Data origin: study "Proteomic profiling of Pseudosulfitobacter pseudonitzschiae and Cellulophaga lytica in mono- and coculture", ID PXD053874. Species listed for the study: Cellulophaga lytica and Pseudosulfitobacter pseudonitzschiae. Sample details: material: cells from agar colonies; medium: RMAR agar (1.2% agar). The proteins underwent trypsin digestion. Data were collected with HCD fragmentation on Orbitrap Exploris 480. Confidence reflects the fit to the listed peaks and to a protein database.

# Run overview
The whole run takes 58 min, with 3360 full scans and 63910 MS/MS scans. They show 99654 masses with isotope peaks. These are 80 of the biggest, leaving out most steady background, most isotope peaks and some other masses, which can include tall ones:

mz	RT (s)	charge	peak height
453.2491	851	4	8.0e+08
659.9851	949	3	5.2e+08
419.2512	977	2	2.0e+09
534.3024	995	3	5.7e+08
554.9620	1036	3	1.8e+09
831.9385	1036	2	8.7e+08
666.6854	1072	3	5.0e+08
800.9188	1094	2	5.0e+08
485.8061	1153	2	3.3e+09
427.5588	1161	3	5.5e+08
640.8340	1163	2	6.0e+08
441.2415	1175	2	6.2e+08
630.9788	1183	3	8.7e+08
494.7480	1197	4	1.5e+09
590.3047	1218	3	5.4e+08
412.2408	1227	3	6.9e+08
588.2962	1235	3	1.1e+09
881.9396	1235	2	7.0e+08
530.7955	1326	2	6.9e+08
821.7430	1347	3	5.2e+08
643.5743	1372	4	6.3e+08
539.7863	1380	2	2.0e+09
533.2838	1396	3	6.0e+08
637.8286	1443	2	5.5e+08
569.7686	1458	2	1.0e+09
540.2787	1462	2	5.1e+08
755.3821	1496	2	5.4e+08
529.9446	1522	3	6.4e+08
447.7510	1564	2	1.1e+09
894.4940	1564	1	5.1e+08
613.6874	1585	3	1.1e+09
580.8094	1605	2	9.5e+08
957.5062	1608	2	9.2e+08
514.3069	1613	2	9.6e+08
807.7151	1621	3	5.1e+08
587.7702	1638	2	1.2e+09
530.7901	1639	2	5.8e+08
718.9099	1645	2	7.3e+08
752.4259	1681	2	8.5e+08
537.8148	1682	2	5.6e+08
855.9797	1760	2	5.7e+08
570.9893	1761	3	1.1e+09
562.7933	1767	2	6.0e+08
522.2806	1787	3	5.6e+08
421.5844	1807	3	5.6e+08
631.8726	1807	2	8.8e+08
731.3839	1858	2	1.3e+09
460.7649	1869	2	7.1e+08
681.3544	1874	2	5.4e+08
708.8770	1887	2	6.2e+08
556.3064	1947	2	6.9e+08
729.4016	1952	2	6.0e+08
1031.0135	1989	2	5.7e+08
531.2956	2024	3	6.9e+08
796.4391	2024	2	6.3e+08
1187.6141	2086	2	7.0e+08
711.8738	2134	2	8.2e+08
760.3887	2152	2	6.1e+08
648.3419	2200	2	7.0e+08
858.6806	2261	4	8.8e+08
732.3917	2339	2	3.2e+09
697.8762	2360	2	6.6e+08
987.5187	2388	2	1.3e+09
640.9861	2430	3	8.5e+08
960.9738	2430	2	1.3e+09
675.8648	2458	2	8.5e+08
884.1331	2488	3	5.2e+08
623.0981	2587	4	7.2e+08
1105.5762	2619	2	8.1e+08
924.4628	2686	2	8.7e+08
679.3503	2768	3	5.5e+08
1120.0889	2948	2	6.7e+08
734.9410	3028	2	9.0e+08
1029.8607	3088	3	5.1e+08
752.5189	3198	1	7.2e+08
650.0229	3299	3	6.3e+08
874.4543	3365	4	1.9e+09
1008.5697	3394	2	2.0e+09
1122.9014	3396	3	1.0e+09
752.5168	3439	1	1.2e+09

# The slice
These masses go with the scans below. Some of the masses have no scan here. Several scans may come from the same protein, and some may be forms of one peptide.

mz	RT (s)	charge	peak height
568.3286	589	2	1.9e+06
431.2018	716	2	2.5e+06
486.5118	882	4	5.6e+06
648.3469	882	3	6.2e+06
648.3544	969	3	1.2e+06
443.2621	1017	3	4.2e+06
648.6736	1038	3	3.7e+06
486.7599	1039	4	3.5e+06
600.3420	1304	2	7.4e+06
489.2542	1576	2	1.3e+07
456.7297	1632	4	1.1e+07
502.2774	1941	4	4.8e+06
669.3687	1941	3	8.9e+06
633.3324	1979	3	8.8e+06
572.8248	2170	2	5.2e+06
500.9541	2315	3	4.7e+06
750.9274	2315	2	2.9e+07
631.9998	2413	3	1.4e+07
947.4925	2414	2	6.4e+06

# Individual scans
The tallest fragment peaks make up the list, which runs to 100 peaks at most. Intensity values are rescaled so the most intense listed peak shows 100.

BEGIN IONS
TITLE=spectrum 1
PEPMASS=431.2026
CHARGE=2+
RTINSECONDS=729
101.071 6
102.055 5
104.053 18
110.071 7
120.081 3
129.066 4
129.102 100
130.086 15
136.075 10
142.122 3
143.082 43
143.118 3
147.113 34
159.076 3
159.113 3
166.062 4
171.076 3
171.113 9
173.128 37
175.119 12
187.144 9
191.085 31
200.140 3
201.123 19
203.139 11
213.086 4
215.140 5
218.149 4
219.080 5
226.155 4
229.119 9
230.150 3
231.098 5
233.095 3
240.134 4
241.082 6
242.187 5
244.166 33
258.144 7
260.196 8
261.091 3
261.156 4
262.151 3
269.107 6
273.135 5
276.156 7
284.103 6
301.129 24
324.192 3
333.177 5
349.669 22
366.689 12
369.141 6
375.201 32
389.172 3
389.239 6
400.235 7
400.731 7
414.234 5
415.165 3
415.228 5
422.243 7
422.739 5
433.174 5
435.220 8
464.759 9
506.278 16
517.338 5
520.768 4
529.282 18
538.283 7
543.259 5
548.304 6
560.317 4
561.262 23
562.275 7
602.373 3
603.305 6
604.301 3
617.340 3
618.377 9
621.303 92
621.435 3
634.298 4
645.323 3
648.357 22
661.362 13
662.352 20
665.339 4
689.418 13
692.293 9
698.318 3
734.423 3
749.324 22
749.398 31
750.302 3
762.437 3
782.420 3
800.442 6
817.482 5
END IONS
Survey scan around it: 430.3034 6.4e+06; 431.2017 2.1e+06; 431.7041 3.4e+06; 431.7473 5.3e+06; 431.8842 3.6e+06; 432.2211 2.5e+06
Best hit: YHMPGEK - very strong, 98%
Labelled peaks: y1 = 147.113, y2 = 276.156, y3 = 333.177, y6++ = 349.669, b2 = 301.129, y1-H2O = 129.102, y1-NH3 = 130.086, y2-H2O = 258.144, y5-H2O = 543.259, a2 = 273.135, immonium E = 102.055, immonium M = 104.053, immonium H = 110.071, immonium Y = 136.075

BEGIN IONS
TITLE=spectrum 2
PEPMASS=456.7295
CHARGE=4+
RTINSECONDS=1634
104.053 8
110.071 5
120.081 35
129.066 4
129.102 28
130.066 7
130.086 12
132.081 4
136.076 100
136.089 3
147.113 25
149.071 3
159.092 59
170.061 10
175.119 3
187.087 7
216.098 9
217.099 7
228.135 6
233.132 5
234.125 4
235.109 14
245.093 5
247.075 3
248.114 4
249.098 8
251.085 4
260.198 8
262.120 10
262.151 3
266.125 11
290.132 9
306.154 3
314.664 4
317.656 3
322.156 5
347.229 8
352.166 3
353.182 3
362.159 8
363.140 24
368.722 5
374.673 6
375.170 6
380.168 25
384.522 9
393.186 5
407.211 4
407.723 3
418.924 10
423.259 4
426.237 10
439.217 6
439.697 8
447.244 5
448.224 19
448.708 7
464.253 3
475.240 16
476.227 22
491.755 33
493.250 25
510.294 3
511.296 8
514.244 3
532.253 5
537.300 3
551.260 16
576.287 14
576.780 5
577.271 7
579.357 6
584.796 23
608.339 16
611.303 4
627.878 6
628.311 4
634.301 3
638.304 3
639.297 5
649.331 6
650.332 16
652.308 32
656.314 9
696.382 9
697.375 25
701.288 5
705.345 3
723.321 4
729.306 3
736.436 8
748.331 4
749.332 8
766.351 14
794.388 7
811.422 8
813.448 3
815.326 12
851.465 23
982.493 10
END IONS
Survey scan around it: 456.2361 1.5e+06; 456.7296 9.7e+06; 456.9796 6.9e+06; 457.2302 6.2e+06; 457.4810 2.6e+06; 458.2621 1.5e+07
Best hit: QHNLYWMDKANYLK - very strong, 99%
Labelled peaks: y1 = 147.113, y2 = 260.198, y3 = 423.259, y4 = 537.300, y5 = 608.339, y6 = 736.436, y6++ = 368.722, y7 = 851.465, y7++ = 426.237, y8 = 982.493, y8++ = 491.755, y9++ = 584.796, b2 = 266.125, b3 = 380.168, b4 = 493.250, b5 = 656.314, y1-H2O = 129.102, y1-NH3 = 130.086, y9-NH3++ = 576.287, b2-H2O = 248.114, b2-NH3 = 249.098, b3-H2O = 362.159, b3-NH3 = 363.140, b4-H2O = 475.240, b4-NH3 = 476.227, b5-H2O = 638.304, b5-NH3 = 639.297, internal-NL = 228.135, internal-MD = 247.075, internal-MDK = 375.170, immonium M = 104.053, immonium H = 110.071, immonium Y = 136.076, immonium W = 159.092

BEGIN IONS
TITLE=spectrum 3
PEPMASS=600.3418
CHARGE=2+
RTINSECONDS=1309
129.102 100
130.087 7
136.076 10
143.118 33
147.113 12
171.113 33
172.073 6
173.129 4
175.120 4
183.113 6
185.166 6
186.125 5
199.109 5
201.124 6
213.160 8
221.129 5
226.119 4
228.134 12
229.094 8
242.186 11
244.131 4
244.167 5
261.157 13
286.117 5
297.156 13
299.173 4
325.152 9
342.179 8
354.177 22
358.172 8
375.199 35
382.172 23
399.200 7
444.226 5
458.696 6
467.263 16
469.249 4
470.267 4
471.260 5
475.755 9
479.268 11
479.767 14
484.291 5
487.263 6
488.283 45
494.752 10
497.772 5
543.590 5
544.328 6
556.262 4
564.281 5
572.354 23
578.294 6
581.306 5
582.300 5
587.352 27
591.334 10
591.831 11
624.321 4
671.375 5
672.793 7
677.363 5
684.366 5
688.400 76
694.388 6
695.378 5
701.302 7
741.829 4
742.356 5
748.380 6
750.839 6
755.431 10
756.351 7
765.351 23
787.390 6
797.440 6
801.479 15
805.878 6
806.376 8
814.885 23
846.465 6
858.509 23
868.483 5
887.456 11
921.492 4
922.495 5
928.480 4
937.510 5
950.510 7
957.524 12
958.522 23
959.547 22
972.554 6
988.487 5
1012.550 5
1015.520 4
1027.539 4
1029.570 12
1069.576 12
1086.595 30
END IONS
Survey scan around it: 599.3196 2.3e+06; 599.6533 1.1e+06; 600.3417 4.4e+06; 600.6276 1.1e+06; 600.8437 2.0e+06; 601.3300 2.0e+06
Best hit: LGGNGLTVINNK - very strong, 99%
Labelled peaks: y1 = 147.113, y2 = 261.157, y3 = 375.199, y4 = 488.283, y5 = 587.352, y6 = 688.400, y7 = 801.479, y8 = 858.509, y9 = 972.554, y10 = 1029.570, y11 = 1086.595, b2 = 171.113, b3 = 228.134, b4 = 342.179, b5 = 399.200, y1-H2O = 129.102, y1-NH3 = 130.087, y2-NH3 = 244.131, y3-NH3 = 358.172, y4-NH3 = 471.260, y6-NH3 = 671.375, y10-NH3 = 1012.550, b4-NH3 = 325.152, b5-NH3 = 382.172, b8-H2O = 694.388, b8-NH3 = 695.378, b10-NH3 = 922.495, a2 = 143.118, p-H2O++ = 591.334, p-NH3++ = 591.831, internal-GN = 172.073, internal-TV-CO = 173.129, internal-TV-H2O = 183.113, internal-VI-CO = 185.166, internal-TV = 201.124, internal-VI = 213.160, internal-NN = 229.094, internal-GGNG = 286.117

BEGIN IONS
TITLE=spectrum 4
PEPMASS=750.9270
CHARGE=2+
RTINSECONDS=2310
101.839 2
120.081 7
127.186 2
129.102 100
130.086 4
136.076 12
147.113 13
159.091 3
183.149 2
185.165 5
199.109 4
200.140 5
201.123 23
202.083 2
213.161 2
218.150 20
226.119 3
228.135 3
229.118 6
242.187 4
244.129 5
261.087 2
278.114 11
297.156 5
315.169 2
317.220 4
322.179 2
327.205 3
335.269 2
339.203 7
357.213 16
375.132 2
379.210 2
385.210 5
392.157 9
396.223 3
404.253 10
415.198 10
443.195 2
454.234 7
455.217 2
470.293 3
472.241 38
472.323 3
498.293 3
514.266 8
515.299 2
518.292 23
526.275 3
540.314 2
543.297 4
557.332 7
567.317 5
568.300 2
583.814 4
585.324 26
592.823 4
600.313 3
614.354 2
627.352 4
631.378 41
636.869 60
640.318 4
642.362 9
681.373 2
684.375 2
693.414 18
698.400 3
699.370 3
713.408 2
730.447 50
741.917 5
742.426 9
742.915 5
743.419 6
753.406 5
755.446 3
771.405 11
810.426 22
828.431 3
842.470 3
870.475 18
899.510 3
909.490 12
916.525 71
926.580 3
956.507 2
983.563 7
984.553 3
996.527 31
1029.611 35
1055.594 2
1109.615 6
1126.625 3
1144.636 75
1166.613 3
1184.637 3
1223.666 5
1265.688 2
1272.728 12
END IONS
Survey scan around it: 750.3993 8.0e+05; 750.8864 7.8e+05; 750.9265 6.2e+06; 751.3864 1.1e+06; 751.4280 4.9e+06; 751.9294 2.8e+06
Best hit: DLKDLWVINSVAK - very strong, 99%
Labelled peaks: y1 = 147.113, y2 = 218.150, y3 = 317.220, y4 = 404.253, y5 = 518.292, y6 = 631.378, y7 = 730.447, y8 = 916.525, y9 = 1029.611, y10 = 1144.636, y11 = 1272.728, y11++ = 636.869, y12++ = 693.414, b2 = 229.118, b3 = 357.213, b4 = 472.241, b5 = 585.324, b6 = 771.405, b7 = 870.475, b8 = 983.563, b10 = 1184.637, b10++ = 592.823, b11++ = 642.362, y1-H2O = 129.102, y1-NH3 = 130.086, y2-H2O = 200.140, y6-NH3 = 614.354, y8-NH3 = 899.510, y10-H2O = 1126.625, b3-H2O = 339.203, b4-H2O = 454.234, b4-NH3 = 455.217, b5-H2O = 567.317, b5-NH3 = 568.300, b10-H2O = 1166.613, b10-H2O++ = 583.814, b11-H2O = 1265.688, a2 = 201.123, a5 = 557.332, p-H2O++ = 741.917, internal-VI-CO = 185.165, internal-NS = 202.083, internal-VI = 213.161, internal-IN = 228.135, internal-LK = 242.187, internal-KD = 244.129, internal-INS-H2O = 297.156, internal-INS = 315.169, internal-VIN = 327.205, internal-DLW = 415.198, internal-DLWV = 514.266, internal-KDLW = 543.297, immonium W = 159.091
Likely also present: YNNLSVGINFGFR (2+), giving b2 = 278.114, y3 = 379.210, b3 = 392.157, y4 = 526.275, y5 = 640.318, y6 = 753.406, y7 = 810.426, y8 = 909.490, y9 = 996.527, y10 = 1109.615

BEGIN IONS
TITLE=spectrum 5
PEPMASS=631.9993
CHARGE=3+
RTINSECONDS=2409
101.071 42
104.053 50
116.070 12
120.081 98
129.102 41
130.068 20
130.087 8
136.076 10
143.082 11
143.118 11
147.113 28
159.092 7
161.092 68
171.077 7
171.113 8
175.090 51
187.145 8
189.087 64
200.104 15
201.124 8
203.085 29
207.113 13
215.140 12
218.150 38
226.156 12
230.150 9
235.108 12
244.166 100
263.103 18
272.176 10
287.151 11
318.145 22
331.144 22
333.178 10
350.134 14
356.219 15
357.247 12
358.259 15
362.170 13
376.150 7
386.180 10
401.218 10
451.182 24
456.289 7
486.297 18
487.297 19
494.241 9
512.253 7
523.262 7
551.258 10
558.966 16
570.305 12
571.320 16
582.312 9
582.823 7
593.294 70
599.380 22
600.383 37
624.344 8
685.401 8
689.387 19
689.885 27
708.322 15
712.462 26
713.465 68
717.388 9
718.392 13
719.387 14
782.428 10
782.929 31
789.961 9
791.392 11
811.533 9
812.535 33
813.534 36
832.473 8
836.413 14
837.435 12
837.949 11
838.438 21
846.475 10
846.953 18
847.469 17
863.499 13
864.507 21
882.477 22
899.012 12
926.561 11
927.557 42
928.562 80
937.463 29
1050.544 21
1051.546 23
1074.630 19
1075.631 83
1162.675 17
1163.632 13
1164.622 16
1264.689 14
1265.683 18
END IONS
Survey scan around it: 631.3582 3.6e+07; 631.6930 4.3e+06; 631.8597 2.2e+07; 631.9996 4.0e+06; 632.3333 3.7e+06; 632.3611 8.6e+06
Best hit: MAQWLTLITKDPYDAK - very strong, 99%
Labelled peaks: y1 = 147.113, y2 = 218.150, y3 = 333.178, y5 = 593.294, y6 = 708.322, y7 = 836.413, y8 = 937.463, y9 = 1050.544, y10 = 1163.632, y10++ = 582.312, y11 = 1264.689, y12++ = 689.387, y13++ = 782.428, b2 = 203.085, b3 = 331.144, y1-H2O = 129.102, y1-NH3 = 130.087, y2-NH3 = 201.124, y14-NH3++ = 837.949, a2 = 175.090, internal-YDA = 350.134, internal-DPY = 376.150, internal-AQW = 386.180, internal-WLT = 401.218, immonium Q = 101.071, immonium M = 104.053, immonium Y = 136.076, immonium W = 159.092, y12++ isotope = 689.885, y9 isotope = 1051.546, y11 isotope = 1265.683
Likely also present: TSFDVLIEIPK (2+), giving b2 = 189.087, y2 = 244.166, y3 = 357.247, b4 = 451.182, y5 = 599.380, y6 = 712.462, y7 = 811.533, y8 = 926.561

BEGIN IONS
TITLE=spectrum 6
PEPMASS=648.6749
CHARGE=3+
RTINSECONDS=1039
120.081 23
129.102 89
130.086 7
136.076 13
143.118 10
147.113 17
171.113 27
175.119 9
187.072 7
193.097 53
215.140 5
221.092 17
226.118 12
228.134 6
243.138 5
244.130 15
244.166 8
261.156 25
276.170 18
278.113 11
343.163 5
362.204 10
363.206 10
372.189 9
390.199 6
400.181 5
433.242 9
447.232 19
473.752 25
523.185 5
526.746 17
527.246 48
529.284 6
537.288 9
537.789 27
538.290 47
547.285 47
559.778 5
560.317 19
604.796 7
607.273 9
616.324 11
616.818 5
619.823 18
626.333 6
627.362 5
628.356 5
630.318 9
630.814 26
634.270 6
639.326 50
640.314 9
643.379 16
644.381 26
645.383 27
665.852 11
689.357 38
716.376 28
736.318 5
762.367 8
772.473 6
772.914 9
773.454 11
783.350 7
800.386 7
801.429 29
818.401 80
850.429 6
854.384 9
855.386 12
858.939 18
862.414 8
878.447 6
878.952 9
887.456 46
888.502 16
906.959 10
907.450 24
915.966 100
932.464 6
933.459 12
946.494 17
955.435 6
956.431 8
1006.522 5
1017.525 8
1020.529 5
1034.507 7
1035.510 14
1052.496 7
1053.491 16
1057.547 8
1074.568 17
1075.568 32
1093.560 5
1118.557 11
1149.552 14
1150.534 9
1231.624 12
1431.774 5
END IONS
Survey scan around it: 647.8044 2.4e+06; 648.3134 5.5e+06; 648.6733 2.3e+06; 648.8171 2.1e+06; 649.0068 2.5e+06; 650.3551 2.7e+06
Against scan 3, this peptide measures about 744.33 Da heavier. Recurring here: scan 3's b2, b3, y1 and y2.
Best hit: LGGN(+0.98)GLTVINNKKEDENK - very strong, 99%
Labelled peaks: y1 = 147.113, y2 = 261.156, y3 = 390.199, y5 = 634.270, y6 = 762.367, y9 = 1118.557, y9++ = 559.778, y10 = 1231.624, y10++ = 616.324, y11++ = 665.852, y12++ = 716.376, y13++ = 772.914, y14++ = 801.429, y15++ = 858.939, y16++ = 887.456, y17++ = 915.966, b2 = 171.113, b3 = 228.134, b4 = 343.163, b5 = 400.181, y1-H2O = 129.102, y1-NH3 = 130.086, y2-NH3 = 244.130, y3-H2O = 372.189, y15-NH3++ = 850.429, y16-H2O++ = 878.447, y16-NH3++ = 878.952, y17-H2O++ = 906.959, y17-NH3++ = 907.450, a2 = 143.118

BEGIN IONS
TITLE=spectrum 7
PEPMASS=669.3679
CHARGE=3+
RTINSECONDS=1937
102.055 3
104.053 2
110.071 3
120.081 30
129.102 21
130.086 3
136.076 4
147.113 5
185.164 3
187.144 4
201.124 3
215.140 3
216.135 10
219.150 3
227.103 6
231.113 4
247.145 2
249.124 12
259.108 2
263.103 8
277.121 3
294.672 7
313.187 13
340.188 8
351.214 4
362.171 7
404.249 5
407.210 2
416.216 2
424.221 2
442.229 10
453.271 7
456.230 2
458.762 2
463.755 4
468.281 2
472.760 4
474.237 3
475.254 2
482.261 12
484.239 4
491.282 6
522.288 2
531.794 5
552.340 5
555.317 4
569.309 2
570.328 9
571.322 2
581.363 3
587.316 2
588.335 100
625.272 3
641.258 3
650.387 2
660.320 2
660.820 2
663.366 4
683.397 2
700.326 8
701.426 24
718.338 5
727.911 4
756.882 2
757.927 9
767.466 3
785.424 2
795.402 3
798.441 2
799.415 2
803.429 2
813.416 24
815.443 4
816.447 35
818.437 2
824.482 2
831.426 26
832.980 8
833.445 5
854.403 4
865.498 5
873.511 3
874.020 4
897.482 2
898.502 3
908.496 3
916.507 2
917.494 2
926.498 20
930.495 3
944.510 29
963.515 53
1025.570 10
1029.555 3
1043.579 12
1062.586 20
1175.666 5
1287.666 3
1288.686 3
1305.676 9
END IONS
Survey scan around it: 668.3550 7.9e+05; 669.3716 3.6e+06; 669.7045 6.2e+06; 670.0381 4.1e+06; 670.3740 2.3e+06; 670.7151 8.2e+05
Best hit: EFSKPEILVFDIPSKEK - very strong, 99%
Labelled peaks: y1 = 147.113, y3 = 404.249, y4 = 491.282, y5 = 588.335, y5++ = 294.672, y6 = 701.426, y6++ = 351.214, y7 = 816.447, y8 = 963.515, y8++ = 482.261, y9 = 1062.586, y9++ = 531.794, y10 = 1175.666, y13++ = 757.927, y15++ = 865.498, b2 = 277.121, b6 = 718.338, b7 = 831.426, b7++ = 416.216, b8 = 944.510, b8++ = 472.760, b9 = 1043.579, b9++ = 522.288, b11 = 1305.676, b16++ = 930.495, y1-H2O = 129.102, y1-NH3 = 130.086, y5-H2O = 570.328, y7-H2O = 798.441, y7-NH3 = 799.415, b2-H2O = 259.108, b4-H2O = 474.237, b6-H2O = 700.326, b7-H2O = 813.416, b7-H2O++ = 407.210, b8-H2O = 926.498, b8-H2O++ = 463.755, b9-H2O = 1025.570, b10-NH3++ = 587.316, b11-H2O = 1287.666, a1 = 102.055, a2 = 249.124, a7 = 803.429, p-H2O+++ = 663.366, internal-SK = 216.135, internal-VF-CO = 219.150, internal-PE = 227.103, internal-VF = 247.145, internal-FD = 263.103, internal-SKP = 313.187, internal-PEI = 340.188, internal-VFD = 362.171, internal-SKPE = 442.229, internal-PEIL = 453.271, internal-KPEI = 468.281, internal-LVFD = 475.254, internal-PEILV = 552.340, immonium F = 120.081

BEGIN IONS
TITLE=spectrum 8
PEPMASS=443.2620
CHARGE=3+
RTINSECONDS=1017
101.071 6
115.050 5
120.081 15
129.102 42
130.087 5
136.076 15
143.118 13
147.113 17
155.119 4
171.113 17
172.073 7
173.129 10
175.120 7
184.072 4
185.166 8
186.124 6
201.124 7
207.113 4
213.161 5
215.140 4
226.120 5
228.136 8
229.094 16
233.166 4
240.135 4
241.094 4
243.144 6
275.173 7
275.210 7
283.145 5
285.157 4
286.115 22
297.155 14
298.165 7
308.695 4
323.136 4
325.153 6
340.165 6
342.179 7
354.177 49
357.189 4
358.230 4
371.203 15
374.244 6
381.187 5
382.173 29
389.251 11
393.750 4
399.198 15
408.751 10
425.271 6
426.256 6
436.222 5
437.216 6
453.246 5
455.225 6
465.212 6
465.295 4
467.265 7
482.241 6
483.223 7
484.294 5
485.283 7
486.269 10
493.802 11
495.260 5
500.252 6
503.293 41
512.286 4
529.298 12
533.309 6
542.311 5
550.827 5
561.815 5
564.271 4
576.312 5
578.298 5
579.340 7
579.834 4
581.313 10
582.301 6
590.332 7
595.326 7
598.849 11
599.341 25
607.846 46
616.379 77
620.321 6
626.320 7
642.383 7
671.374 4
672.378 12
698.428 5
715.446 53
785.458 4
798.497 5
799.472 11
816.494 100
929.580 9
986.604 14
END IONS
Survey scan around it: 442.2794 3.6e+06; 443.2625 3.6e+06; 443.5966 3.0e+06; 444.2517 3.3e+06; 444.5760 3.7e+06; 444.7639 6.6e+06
Relative to scan 3, this peptide measures about 128.10 Da heavier. Shared peaks include that scan's b2, b3, b4, b5 and y1. Shifted by that mass: that scan's y2 to 389.251 (y3 here), y3 to 503.293 (y4 here), y4 to 616.379 (y5 here), y5 to 715.446 (y6 here), y6 to 816.494 (y7 here).
Best hit: LGGNGLTVINNKK - very strong, 99%
Labelled peaks: y1 = 147.113, y2 = 275.210, y3 = 389.251, y4 = 503.293, y5 = 616.379, y5++ = 308.695, y6 = 715.446, y6++ = 358.230, y7 = 816.494, y7++ = 408.751, y8 = 929.580, y8++ = 465.295, y9 = 986.604, y9++ = 493.802, y10++ = 550.827, y11++ = 579.340, y12++ = 607.846, b2 = 171.113, b3 = 228.136, b4 = 342.179, b5 = 399.198, b6 = 512.286, y1-H2O = 129.102, y1-NH3 = 130.087, y4-NH3 = 486.269, y6-NH3 = 698.428, y7-H2O = 798.497, y7-NH3 = 799.472, y9-NH3++ = 485.283, y10-NH3++ = 542.311, y12-H2O++ = 598.849, b4-NH3 = 325.153, b5-H2O = 381.187, b5-NH3 = 382.173, b6-NH3 = 495.260, b7-H2O = 595.326, a2 = 143.118, a5 = 371.203, internal-GG = 115.050, internal-GN = 172.073, internal-TV-CO = 173.129, internal-VI-CO = 185.166, internal-TV = 201.124, internal-VI = 213.161, internal-LT = 215.140, internal-NN = 229.094, internal-NK = 243.144, internal-NGL = 285.157, internal-GGNG = 286.115, internal-NNK = 357.189

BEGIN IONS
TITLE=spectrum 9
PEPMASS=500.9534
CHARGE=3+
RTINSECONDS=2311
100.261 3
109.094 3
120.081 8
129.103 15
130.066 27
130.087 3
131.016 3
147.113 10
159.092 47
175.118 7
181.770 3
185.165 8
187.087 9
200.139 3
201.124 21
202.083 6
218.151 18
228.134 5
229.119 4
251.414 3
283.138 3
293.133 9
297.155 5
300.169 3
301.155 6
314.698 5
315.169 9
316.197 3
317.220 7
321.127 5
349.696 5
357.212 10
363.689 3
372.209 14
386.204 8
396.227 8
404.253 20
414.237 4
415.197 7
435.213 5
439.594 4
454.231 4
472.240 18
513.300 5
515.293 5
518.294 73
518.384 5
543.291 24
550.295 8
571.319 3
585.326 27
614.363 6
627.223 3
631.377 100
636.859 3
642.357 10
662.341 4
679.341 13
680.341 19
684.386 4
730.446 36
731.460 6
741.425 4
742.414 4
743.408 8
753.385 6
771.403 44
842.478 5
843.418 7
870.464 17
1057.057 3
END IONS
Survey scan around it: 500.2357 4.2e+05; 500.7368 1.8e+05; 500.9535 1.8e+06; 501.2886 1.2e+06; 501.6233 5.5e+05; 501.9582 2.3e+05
The same neutral mass as scan 4, at another charge and at about the same time. Shared peaks include that scan's y1, y2, y3, y4, y5, y6, y7 and y11++.
Best hit: DLKDLWVINSVAK - very strong, 99%
Labelled peaks: y1 = 147.113, y2 = 218.151, y3 = 317.220, y4 = 404.253, y5 = 518.294, y6 = 631.377, y6++ = 316.197, y7 = 730.446, y11++ = 636.859, b2 = 229.119, b3 = 357.212, b4 = 472.240, b5 = 585.326, b6 = 771.403, b6++ = 386.204, b7 = 870.464, b11++ = 642.357, y1-H2O = 129.103, y1-NH3 = 130.087, y2-H2O = 200.139, b4-H2O = 454.231, b6-H2O = 753.385, a2 = 201.124, a6 = 743.408, a7 = 842.478, internal-NS = 202.083, internal-IN = 228.134, internal-INS-H2O = 297.155, internal-LW = 300.169, internal-INS = 315.169, internal-VINS = 414.237, internal-DLW = 415.197, internal-KDLW = 543.291, immonium W = 159.092

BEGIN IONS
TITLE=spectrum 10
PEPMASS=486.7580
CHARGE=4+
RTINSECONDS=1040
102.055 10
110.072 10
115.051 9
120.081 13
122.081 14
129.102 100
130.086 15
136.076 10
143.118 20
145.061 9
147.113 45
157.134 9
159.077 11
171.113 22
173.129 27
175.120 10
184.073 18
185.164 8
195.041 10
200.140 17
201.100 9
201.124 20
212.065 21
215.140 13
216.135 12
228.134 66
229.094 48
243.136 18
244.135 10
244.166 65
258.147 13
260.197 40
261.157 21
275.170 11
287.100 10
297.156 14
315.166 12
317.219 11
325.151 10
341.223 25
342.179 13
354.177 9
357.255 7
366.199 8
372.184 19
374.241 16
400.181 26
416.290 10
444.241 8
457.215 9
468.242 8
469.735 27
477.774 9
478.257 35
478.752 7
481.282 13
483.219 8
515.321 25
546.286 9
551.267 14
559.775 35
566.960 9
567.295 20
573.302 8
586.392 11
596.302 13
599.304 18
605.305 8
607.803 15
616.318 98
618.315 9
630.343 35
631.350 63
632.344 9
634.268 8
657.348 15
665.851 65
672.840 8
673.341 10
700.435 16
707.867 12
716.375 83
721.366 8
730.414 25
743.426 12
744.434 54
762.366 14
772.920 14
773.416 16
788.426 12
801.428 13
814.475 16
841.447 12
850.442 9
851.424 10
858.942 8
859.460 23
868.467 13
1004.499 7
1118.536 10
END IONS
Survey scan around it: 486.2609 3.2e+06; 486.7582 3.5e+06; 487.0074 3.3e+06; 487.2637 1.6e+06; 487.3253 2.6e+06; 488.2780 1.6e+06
The same neutral mass as scan 6, at another charge and at about the same time. Shared peaks include that scan's y9, y9++, y10++, y11++, y12++, y13++, y14++ and y15++.
Best hit: LGGN(+0.98)GLTVINNKKEDENK - strong, 95%
Labelled peaks: y1 = 147.113, y2 = 261.157, y5 = 634.268, y6 = 762.366, y8 = 1004.499, y9 = 1118.536, y9++ = 559.775, y10++ = 616.318, y11++ = 665.851, y11+++ = 444.241, y12++ = 716.375, y13++ = 772.920, y14++ = 801.428, y15++ = 858.942, b2 = 171.113, b3 = 228.134, b5 = 400.181, y1-H2O = 129.102, y1-NH3 = 130.086, y3-H2O = 372.184, y9-NH3++ = 551.267, y10-NH3++ = 607.803, y12-NH3++ = 707.867, b4-H2O = 325.151, b7-H2O = 596.302, a2 = 143.118, a3 = 200.140, internal-GGN(+0.98)G = 287.100, internal-INN = 342.179, immonium E = 102.055, y13++ isotope = 773.416

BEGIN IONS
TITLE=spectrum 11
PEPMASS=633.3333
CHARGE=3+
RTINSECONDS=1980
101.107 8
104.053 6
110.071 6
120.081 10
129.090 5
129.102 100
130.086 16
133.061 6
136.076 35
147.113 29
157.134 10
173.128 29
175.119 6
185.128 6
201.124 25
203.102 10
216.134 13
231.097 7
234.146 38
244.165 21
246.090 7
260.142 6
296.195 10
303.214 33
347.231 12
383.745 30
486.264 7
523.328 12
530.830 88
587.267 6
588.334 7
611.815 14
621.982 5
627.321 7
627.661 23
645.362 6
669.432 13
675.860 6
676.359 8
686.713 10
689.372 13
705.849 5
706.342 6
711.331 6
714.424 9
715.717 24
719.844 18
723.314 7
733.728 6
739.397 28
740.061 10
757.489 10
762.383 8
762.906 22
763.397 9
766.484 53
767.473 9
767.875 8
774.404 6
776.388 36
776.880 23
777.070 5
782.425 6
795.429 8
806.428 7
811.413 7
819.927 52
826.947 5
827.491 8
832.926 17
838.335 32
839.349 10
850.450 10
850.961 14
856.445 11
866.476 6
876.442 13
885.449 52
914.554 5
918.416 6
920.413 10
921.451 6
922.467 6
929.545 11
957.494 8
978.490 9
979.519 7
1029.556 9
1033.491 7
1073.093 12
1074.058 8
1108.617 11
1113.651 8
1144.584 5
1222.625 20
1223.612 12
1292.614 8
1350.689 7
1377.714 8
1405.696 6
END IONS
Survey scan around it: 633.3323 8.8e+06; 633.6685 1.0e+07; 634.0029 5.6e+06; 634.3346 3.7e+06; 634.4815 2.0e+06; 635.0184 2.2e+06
Best hit: KMNFSDDFRPSLLLSK - very strong, 99%
Labelled peaks: y1 = 147.113, y2 = 234.146, y3 = 347.231, y7 = 757.489, y9++ = 530.830, y12++ = 689.372, y13++ = 762.906, y14++ = 819.927, y15++ = 885.449, b2 = 260.142, b6 = 723.314, b7 = 838.335, b12++ = 719.844, b13++ = 776.388, b14++ = 832.926, b15++ = 876.442, y1-H2O = 129.102, y1-NH3 = 130.086, y2-H2O = 216.134, y14-NH3++ = 811.413, b12-NH3++ = 711.331, b13-NH3++ = 767.875, a1 = 101.107, p-NH3+++ = 627.661, immonium M = 104.053, immonium F = 120.081

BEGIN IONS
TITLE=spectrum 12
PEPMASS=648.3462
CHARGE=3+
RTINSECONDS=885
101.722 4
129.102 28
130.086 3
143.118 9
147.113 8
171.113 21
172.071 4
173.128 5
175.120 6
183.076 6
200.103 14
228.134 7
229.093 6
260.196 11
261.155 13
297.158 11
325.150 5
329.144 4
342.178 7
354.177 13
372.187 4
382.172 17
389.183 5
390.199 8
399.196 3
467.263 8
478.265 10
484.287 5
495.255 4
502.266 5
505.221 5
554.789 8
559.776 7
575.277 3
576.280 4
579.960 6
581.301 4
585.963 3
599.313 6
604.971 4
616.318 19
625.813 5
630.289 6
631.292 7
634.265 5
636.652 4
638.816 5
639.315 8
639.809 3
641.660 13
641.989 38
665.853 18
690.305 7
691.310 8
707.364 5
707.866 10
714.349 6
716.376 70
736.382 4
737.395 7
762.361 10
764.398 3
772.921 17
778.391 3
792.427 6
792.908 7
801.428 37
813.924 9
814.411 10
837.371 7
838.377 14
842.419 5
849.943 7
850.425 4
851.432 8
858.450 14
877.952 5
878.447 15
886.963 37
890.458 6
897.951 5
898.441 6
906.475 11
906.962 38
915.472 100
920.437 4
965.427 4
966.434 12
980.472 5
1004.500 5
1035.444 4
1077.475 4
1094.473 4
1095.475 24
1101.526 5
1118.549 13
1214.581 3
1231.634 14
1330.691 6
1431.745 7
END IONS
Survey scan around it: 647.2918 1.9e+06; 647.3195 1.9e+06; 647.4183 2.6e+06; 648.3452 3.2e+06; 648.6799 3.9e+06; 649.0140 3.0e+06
Against scan 6, this peptide measures about 0.99 Da lighter. The peaks in common include that scan's y9, y9++, y10, y10++, y11++, y12++, y13++ and y14++. Moved by the same mass, divided by the ion's charge: that scan's b4 to 342.178, b5 to 399.196, y15++ to 858.450, y16++ to 886.963, y17++ to 915.472.
Best hit: LGGNGLTVINNKKEDENK - very strong, 99%
Labelled peaks: y1 = 147.113, y2 = 261.155, y3 = 390.199, y4 = 505.221, y5 = 634.265, y6 = 762.361, y7 = 890.458, y8 = 1004.500, y9 = 1118.549, y9++ = 559.776, y10 = 1231.634, y10++ = 616.318, y11 = 1330.691, y11++ = 665.853, y12 = 1431.745, y12++ = 716.376, y13++ = 772.921, y14++ = 801.428, y15++ = 858.450, y16++ = 886.963, y17++ = 915.472, b2 = 171.113, b3 = 228.134, b4 = 342.178, b5 = 399.196, y1-H2O = 129.102, y1-NH3 = 130.086, y3-H2O = 372.187, y9-NH3 = 1101.526, y12-H2O++ = 707.364, y12-NH3++ = 707.866, y13-NH3++ = 764.398, y14-H2O++ = 792.427, y14-NH3++ = 792.908, y15-NH3++ = 849.943, y16-H2O++ = 877.952, y16-NH3++ = 878.447, y17-H2O++ = 906.475, y17-NH3++ = 906.962, b4-NH3 = 325.150, b5-NH3 = 382.172, b6-NH3 = 495.255, a2 = 143.118, internal-GN = 172.071, internal-NN = 229.093
Likely also present: AQEQFDEAEAR (2+), giving y1 = 175.120, b2 = 200.103, b3 = 329.144, y5 = 575.277, y6 = 690.305, y7 = 837.371, y8 = 965.427, y9 = 1094.473

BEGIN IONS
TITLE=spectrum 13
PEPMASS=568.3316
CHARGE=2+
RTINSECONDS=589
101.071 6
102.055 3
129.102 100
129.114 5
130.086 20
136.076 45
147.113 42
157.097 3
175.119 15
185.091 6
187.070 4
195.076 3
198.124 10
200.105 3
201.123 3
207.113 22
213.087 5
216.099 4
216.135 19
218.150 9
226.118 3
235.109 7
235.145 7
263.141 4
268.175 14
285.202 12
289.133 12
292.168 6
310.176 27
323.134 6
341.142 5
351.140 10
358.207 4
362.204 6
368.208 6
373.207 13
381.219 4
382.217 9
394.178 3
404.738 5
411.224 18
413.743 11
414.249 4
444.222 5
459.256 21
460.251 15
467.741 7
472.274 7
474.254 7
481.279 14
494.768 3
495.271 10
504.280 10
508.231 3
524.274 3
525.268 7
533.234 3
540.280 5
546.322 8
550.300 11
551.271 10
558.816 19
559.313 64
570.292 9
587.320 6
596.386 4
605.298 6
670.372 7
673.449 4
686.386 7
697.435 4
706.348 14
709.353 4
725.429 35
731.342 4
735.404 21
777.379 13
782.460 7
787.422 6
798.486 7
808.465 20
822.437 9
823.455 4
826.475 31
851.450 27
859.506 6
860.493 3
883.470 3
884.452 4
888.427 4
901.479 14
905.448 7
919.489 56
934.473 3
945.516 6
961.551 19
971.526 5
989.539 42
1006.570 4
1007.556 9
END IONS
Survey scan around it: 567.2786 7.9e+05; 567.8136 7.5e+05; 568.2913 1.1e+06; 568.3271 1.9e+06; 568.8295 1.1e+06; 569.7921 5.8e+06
Best hit: KRPTLETYK - very strong, 99%
Labelled peaks: y1 = 147.113, y2 = 310.176, y3 = 411.224, y7 = 851.450, y8 = 1007.556, y8++ = 504.280, b2 = 285.202, b5 = 596.386, b6 = 725.429, b7 = 826.475, b7++ = 413.743, b8 = 989.539, b8++ = 495.271, y1-H2O = 129.102, y1-NH3 = 130.086, b2-NH3 = 268.175, b7-H2O = 808.465, b7-H2O++ = 404.738, b8-H2O = 971.526, a6 = 697.435, a7 = 798.486, a8 = 961.551, immonium E = 102.055, immonium R = 129.114, immonium Y = 136.076
Likely also present: SKPSPIYSQK (2+), giving b2 = 216.135, y3 = 362.204, y4 = 525.268, y6 = 735.404, y7 = 822.437, y8 = 919.489

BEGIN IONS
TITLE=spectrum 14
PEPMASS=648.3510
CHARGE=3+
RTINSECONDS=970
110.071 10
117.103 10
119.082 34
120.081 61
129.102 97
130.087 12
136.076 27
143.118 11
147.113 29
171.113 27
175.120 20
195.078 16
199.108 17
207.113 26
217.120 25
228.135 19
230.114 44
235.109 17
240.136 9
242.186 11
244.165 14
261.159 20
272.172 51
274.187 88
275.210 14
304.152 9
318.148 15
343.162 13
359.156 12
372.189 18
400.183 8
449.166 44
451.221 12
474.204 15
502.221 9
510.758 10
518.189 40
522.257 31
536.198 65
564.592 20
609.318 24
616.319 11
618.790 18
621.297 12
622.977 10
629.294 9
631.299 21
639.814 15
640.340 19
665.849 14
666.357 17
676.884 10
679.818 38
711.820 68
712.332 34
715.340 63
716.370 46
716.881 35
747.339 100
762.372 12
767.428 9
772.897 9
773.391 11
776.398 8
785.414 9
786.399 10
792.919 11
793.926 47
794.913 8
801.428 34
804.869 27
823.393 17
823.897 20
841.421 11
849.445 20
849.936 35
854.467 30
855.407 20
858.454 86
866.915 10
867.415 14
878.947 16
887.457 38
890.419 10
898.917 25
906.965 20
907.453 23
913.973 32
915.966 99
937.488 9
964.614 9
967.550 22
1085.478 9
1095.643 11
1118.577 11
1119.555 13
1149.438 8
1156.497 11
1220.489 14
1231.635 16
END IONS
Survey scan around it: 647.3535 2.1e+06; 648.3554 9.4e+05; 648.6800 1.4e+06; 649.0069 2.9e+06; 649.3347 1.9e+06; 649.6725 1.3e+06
Same precursor as scan 12. The peaks in common include scan 12's y2, y6, y10, y10++, y11++, y12++, y14++ and y15++.
Best hit: LGGNGLTVINNKKEDENK - strong, 90%
Labelled peaks: y1 = 147.113, y2 = 261.159, y6 = 762.372, y10 = 1231.635, y10++ = 616.319, y11++ = 665.849, y12++ = 716.370, y14++ = 801.428, y15++ = 858.454, b2 = 171.113, b3 = 228.135, y1-H2O = 129.102, y1-NH3 = 130.087, y3-H2O = 372.189, y14-NH3++ = 792.919, y15-H2O++ = 849.445, y15-NH3++ = 849.936, y17-NH3++ = 906.965, a2 = 143.118, y11++ isotope = 666.357

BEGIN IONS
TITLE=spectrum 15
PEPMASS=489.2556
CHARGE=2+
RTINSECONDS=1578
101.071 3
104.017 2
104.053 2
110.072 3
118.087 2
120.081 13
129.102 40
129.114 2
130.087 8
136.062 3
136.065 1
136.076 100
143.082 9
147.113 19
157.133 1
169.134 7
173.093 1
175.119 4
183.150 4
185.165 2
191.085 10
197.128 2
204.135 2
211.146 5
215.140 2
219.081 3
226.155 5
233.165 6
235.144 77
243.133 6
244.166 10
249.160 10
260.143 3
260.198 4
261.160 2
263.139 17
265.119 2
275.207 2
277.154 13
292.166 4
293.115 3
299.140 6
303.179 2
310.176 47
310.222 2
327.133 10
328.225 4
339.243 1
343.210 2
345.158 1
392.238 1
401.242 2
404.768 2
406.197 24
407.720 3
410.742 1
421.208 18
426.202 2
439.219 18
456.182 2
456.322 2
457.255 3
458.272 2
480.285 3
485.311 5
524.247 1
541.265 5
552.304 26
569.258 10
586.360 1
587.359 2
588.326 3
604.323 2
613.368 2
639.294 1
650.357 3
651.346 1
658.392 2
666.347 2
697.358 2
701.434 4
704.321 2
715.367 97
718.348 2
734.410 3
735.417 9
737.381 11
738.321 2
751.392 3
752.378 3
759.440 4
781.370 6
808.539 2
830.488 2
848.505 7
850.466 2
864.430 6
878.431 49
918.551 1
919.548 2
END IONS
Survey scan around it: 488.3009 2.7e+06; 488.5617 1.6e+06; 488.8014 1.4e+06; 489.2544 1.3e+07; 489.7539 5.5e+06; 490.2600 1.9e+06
Best hit: VYYLEYK - very strong, 99%
Labelled peaks: y1 = 147.113, y2 = 310.176, y3 = 439.219, y4 = 552.304, y5 = 715.367, y6 = 878.431, b2 = 263.139, b3 = 426.202, y1-H2O = 129.102, y1-NH3 = 130.087, y2-H2O = 292.166, y3-H2O = 421.208, y5-H2O = 697.358, a2 = 235.144, internal-LE-CO = 215.140, internal-LE = 243.133, internal-YL-CO = 249.160, internal-EY-CO = 265.119, internal-YL = 277.154, internal-EY = 293.115, internal-YY-CO = 299.140, internal-YY = 327.133, internal-YLE = 406.197, internal-YYLE = 569.258, immonium Y = 136.076

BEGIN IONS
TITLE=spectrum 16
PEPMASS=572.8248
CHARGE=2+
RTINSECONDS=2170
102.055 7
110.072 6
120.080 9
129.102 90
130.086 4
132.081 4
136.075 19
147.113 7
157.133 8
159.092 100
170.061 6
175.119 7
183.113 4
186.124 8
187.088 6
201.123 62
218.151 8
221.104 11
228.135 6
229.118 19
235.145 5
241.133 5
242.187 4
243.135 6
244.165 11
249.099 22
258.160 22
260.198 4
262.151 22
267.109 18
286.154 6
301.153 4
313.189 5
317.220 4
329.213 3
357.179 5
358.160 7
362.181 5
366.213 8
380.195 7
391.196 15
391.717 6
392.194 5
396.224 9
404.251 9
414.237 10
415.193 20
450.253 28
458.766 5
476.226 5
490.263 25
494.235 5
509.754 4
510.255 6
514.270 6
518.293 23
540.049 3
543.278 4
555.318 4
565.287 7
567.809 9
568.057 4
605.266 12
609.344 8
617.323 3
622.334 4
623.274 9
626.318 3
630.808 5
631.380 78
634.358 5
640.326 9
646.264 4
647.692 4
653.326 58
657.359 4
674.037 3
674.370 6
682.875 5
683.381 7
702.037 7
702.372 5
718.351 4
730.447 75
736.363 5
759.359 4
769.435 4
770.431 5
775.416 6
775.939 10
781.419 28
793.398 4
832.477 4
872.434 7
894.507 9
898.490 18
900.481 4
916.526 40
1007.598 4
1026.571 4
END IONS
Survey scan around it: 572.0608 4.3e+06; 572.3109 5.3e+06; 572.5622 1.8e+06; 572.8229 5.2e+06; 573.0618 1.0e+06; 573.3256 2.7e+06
Against scan 9, this peptide measures about 356.20 Da lighter. Shared peaks include scan 9's b2, y1, y2, y3, y4, y5, y6 and y7. Shifted by that mass, divided by the ion's charge: that scan's b6 to 415.193 (b3 here), b7 to 514.270 (b4 here), y11++ to 458.766 (y8++ here).
Best hit: DLWVINSVAK - very strong, 99%
Labelled peaks: y1 = 147.113, y2 = 218.151, y3 = 317.220, y4 = 404.251, y5 = 518.293, y6 = 631.380, y7 = 730.447, y8 = 916.526, y8++ = 458.766, b2 = 229.118, b3 = 415.193, b4 = 514.270, y1-H2O = 129.102, y1-NH3 = 130.086, y8-NH3++ = 450.253, b5-H2O = 609.344, a2 = 201.123, internal-NSV = 301.153, internal-VINS = 414.237, immonium W = 159.092

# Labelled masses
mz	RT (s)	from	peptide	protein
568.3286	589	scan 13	KRPTLETYK	Peptidase S9B dipeptidylpeptidase IV domain protein (F0REK7)
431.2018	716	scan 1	YHMPGEK	Peptidase S9B dipeptidylpeptidase IV domain protein (F0REK7)
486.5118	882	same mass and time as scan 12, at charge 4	LGGNGLTVINNKKEDENK	Peptidase S9B dipeptidylpeptidase IV domain protein (F0REK7)
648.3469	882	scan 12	LGGNGLTVINNKKEDENK	Peptidase S9B dipeptidylpeptidase IV domain protein (F0REK7)
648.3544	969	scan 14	LGGNGLTVINNKKEDENK	Peptidase S9B dipeptidylpeptidase IV domain protein (F0REK7)
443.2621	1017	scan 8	LGGNGLTVINNKK	Peptidase S9B dipeptidylpeptidase IV domain protein (F0REK7)
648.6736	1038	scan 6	LGGN(+0.98)GLTVINNKKEDENK	Peptidase S9B dipeptidylpeptidase IV domain protein (F0REK7)
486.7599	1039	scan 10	LGGN(+0.98)GLTVINNKKEDENK	Peptidase S9B dipeptidylpeptidase IV domain protein (F0REK7)
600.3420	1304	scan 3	LGGNGLTVINNK	Peptidase S9B dipeptidylpeptidase IV domain protein (F0REK7)
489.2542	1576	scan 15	VYYLEYK	Peptidase S9B dipeptidylpeptidase IV domain protein (F0REK7)
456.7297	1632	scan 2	QHNLYWMDKANYLK	Peptidase S9B dipeptidylpeptidase IV domain protein (F0REK7)
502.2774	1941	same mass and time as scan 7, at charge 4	EFSKPEILVFDIPSKEK	Peptidase S9B dipeptidylpeptidase IV domain protein (F0REK7)
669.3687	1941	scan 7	EFSKPEILVFDIPSKEK	Peptidase S9B dipeptidylpeptidase IV domain protein (F0REK7)
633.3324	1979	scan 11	KMNFSDDFRPSLLLSK	Peptidase S9B dipeptidylpeptidase IV domain protein (F0REK7)
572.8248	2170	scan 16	DLWVINSVAK	Peptidase S9B dipeptidylpeptidase IV domain protein (F0REK7)
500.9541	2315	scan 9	DLKDLWVINSVAK	Peptidase S9B dipeptidylpeptidase IV domain protein (F0REK7)
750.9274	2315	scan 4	DLKDLWVINSVAK	Peptidase S9B dipeptidylpeptidase IV domain protein (F0REK7)
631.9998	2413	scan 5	MAQWLTLITKDPYDAK	Peptidase S9B dipeptidylpeptidase IV domain protein (F0REK7)
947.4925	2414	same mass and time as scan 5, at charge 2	MAQWLTLITKDPYDAK	Peptidase S9B dipeptidylpeptidase IV domain protein (F0REK7)

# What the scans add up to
- Scans 1, 2, 3, 4, 5, 6, 7, 8, 9, 10, 11, 12, 13, 14, 15 and 16: 12 peptides of Peptidase S9B dipeptidylpeptidase IV domain protein (Celly_3205, F0REK7). These scans cover residues 94-109, 170-194, 212-225, 292-337 and 359-374 of its 841 residues.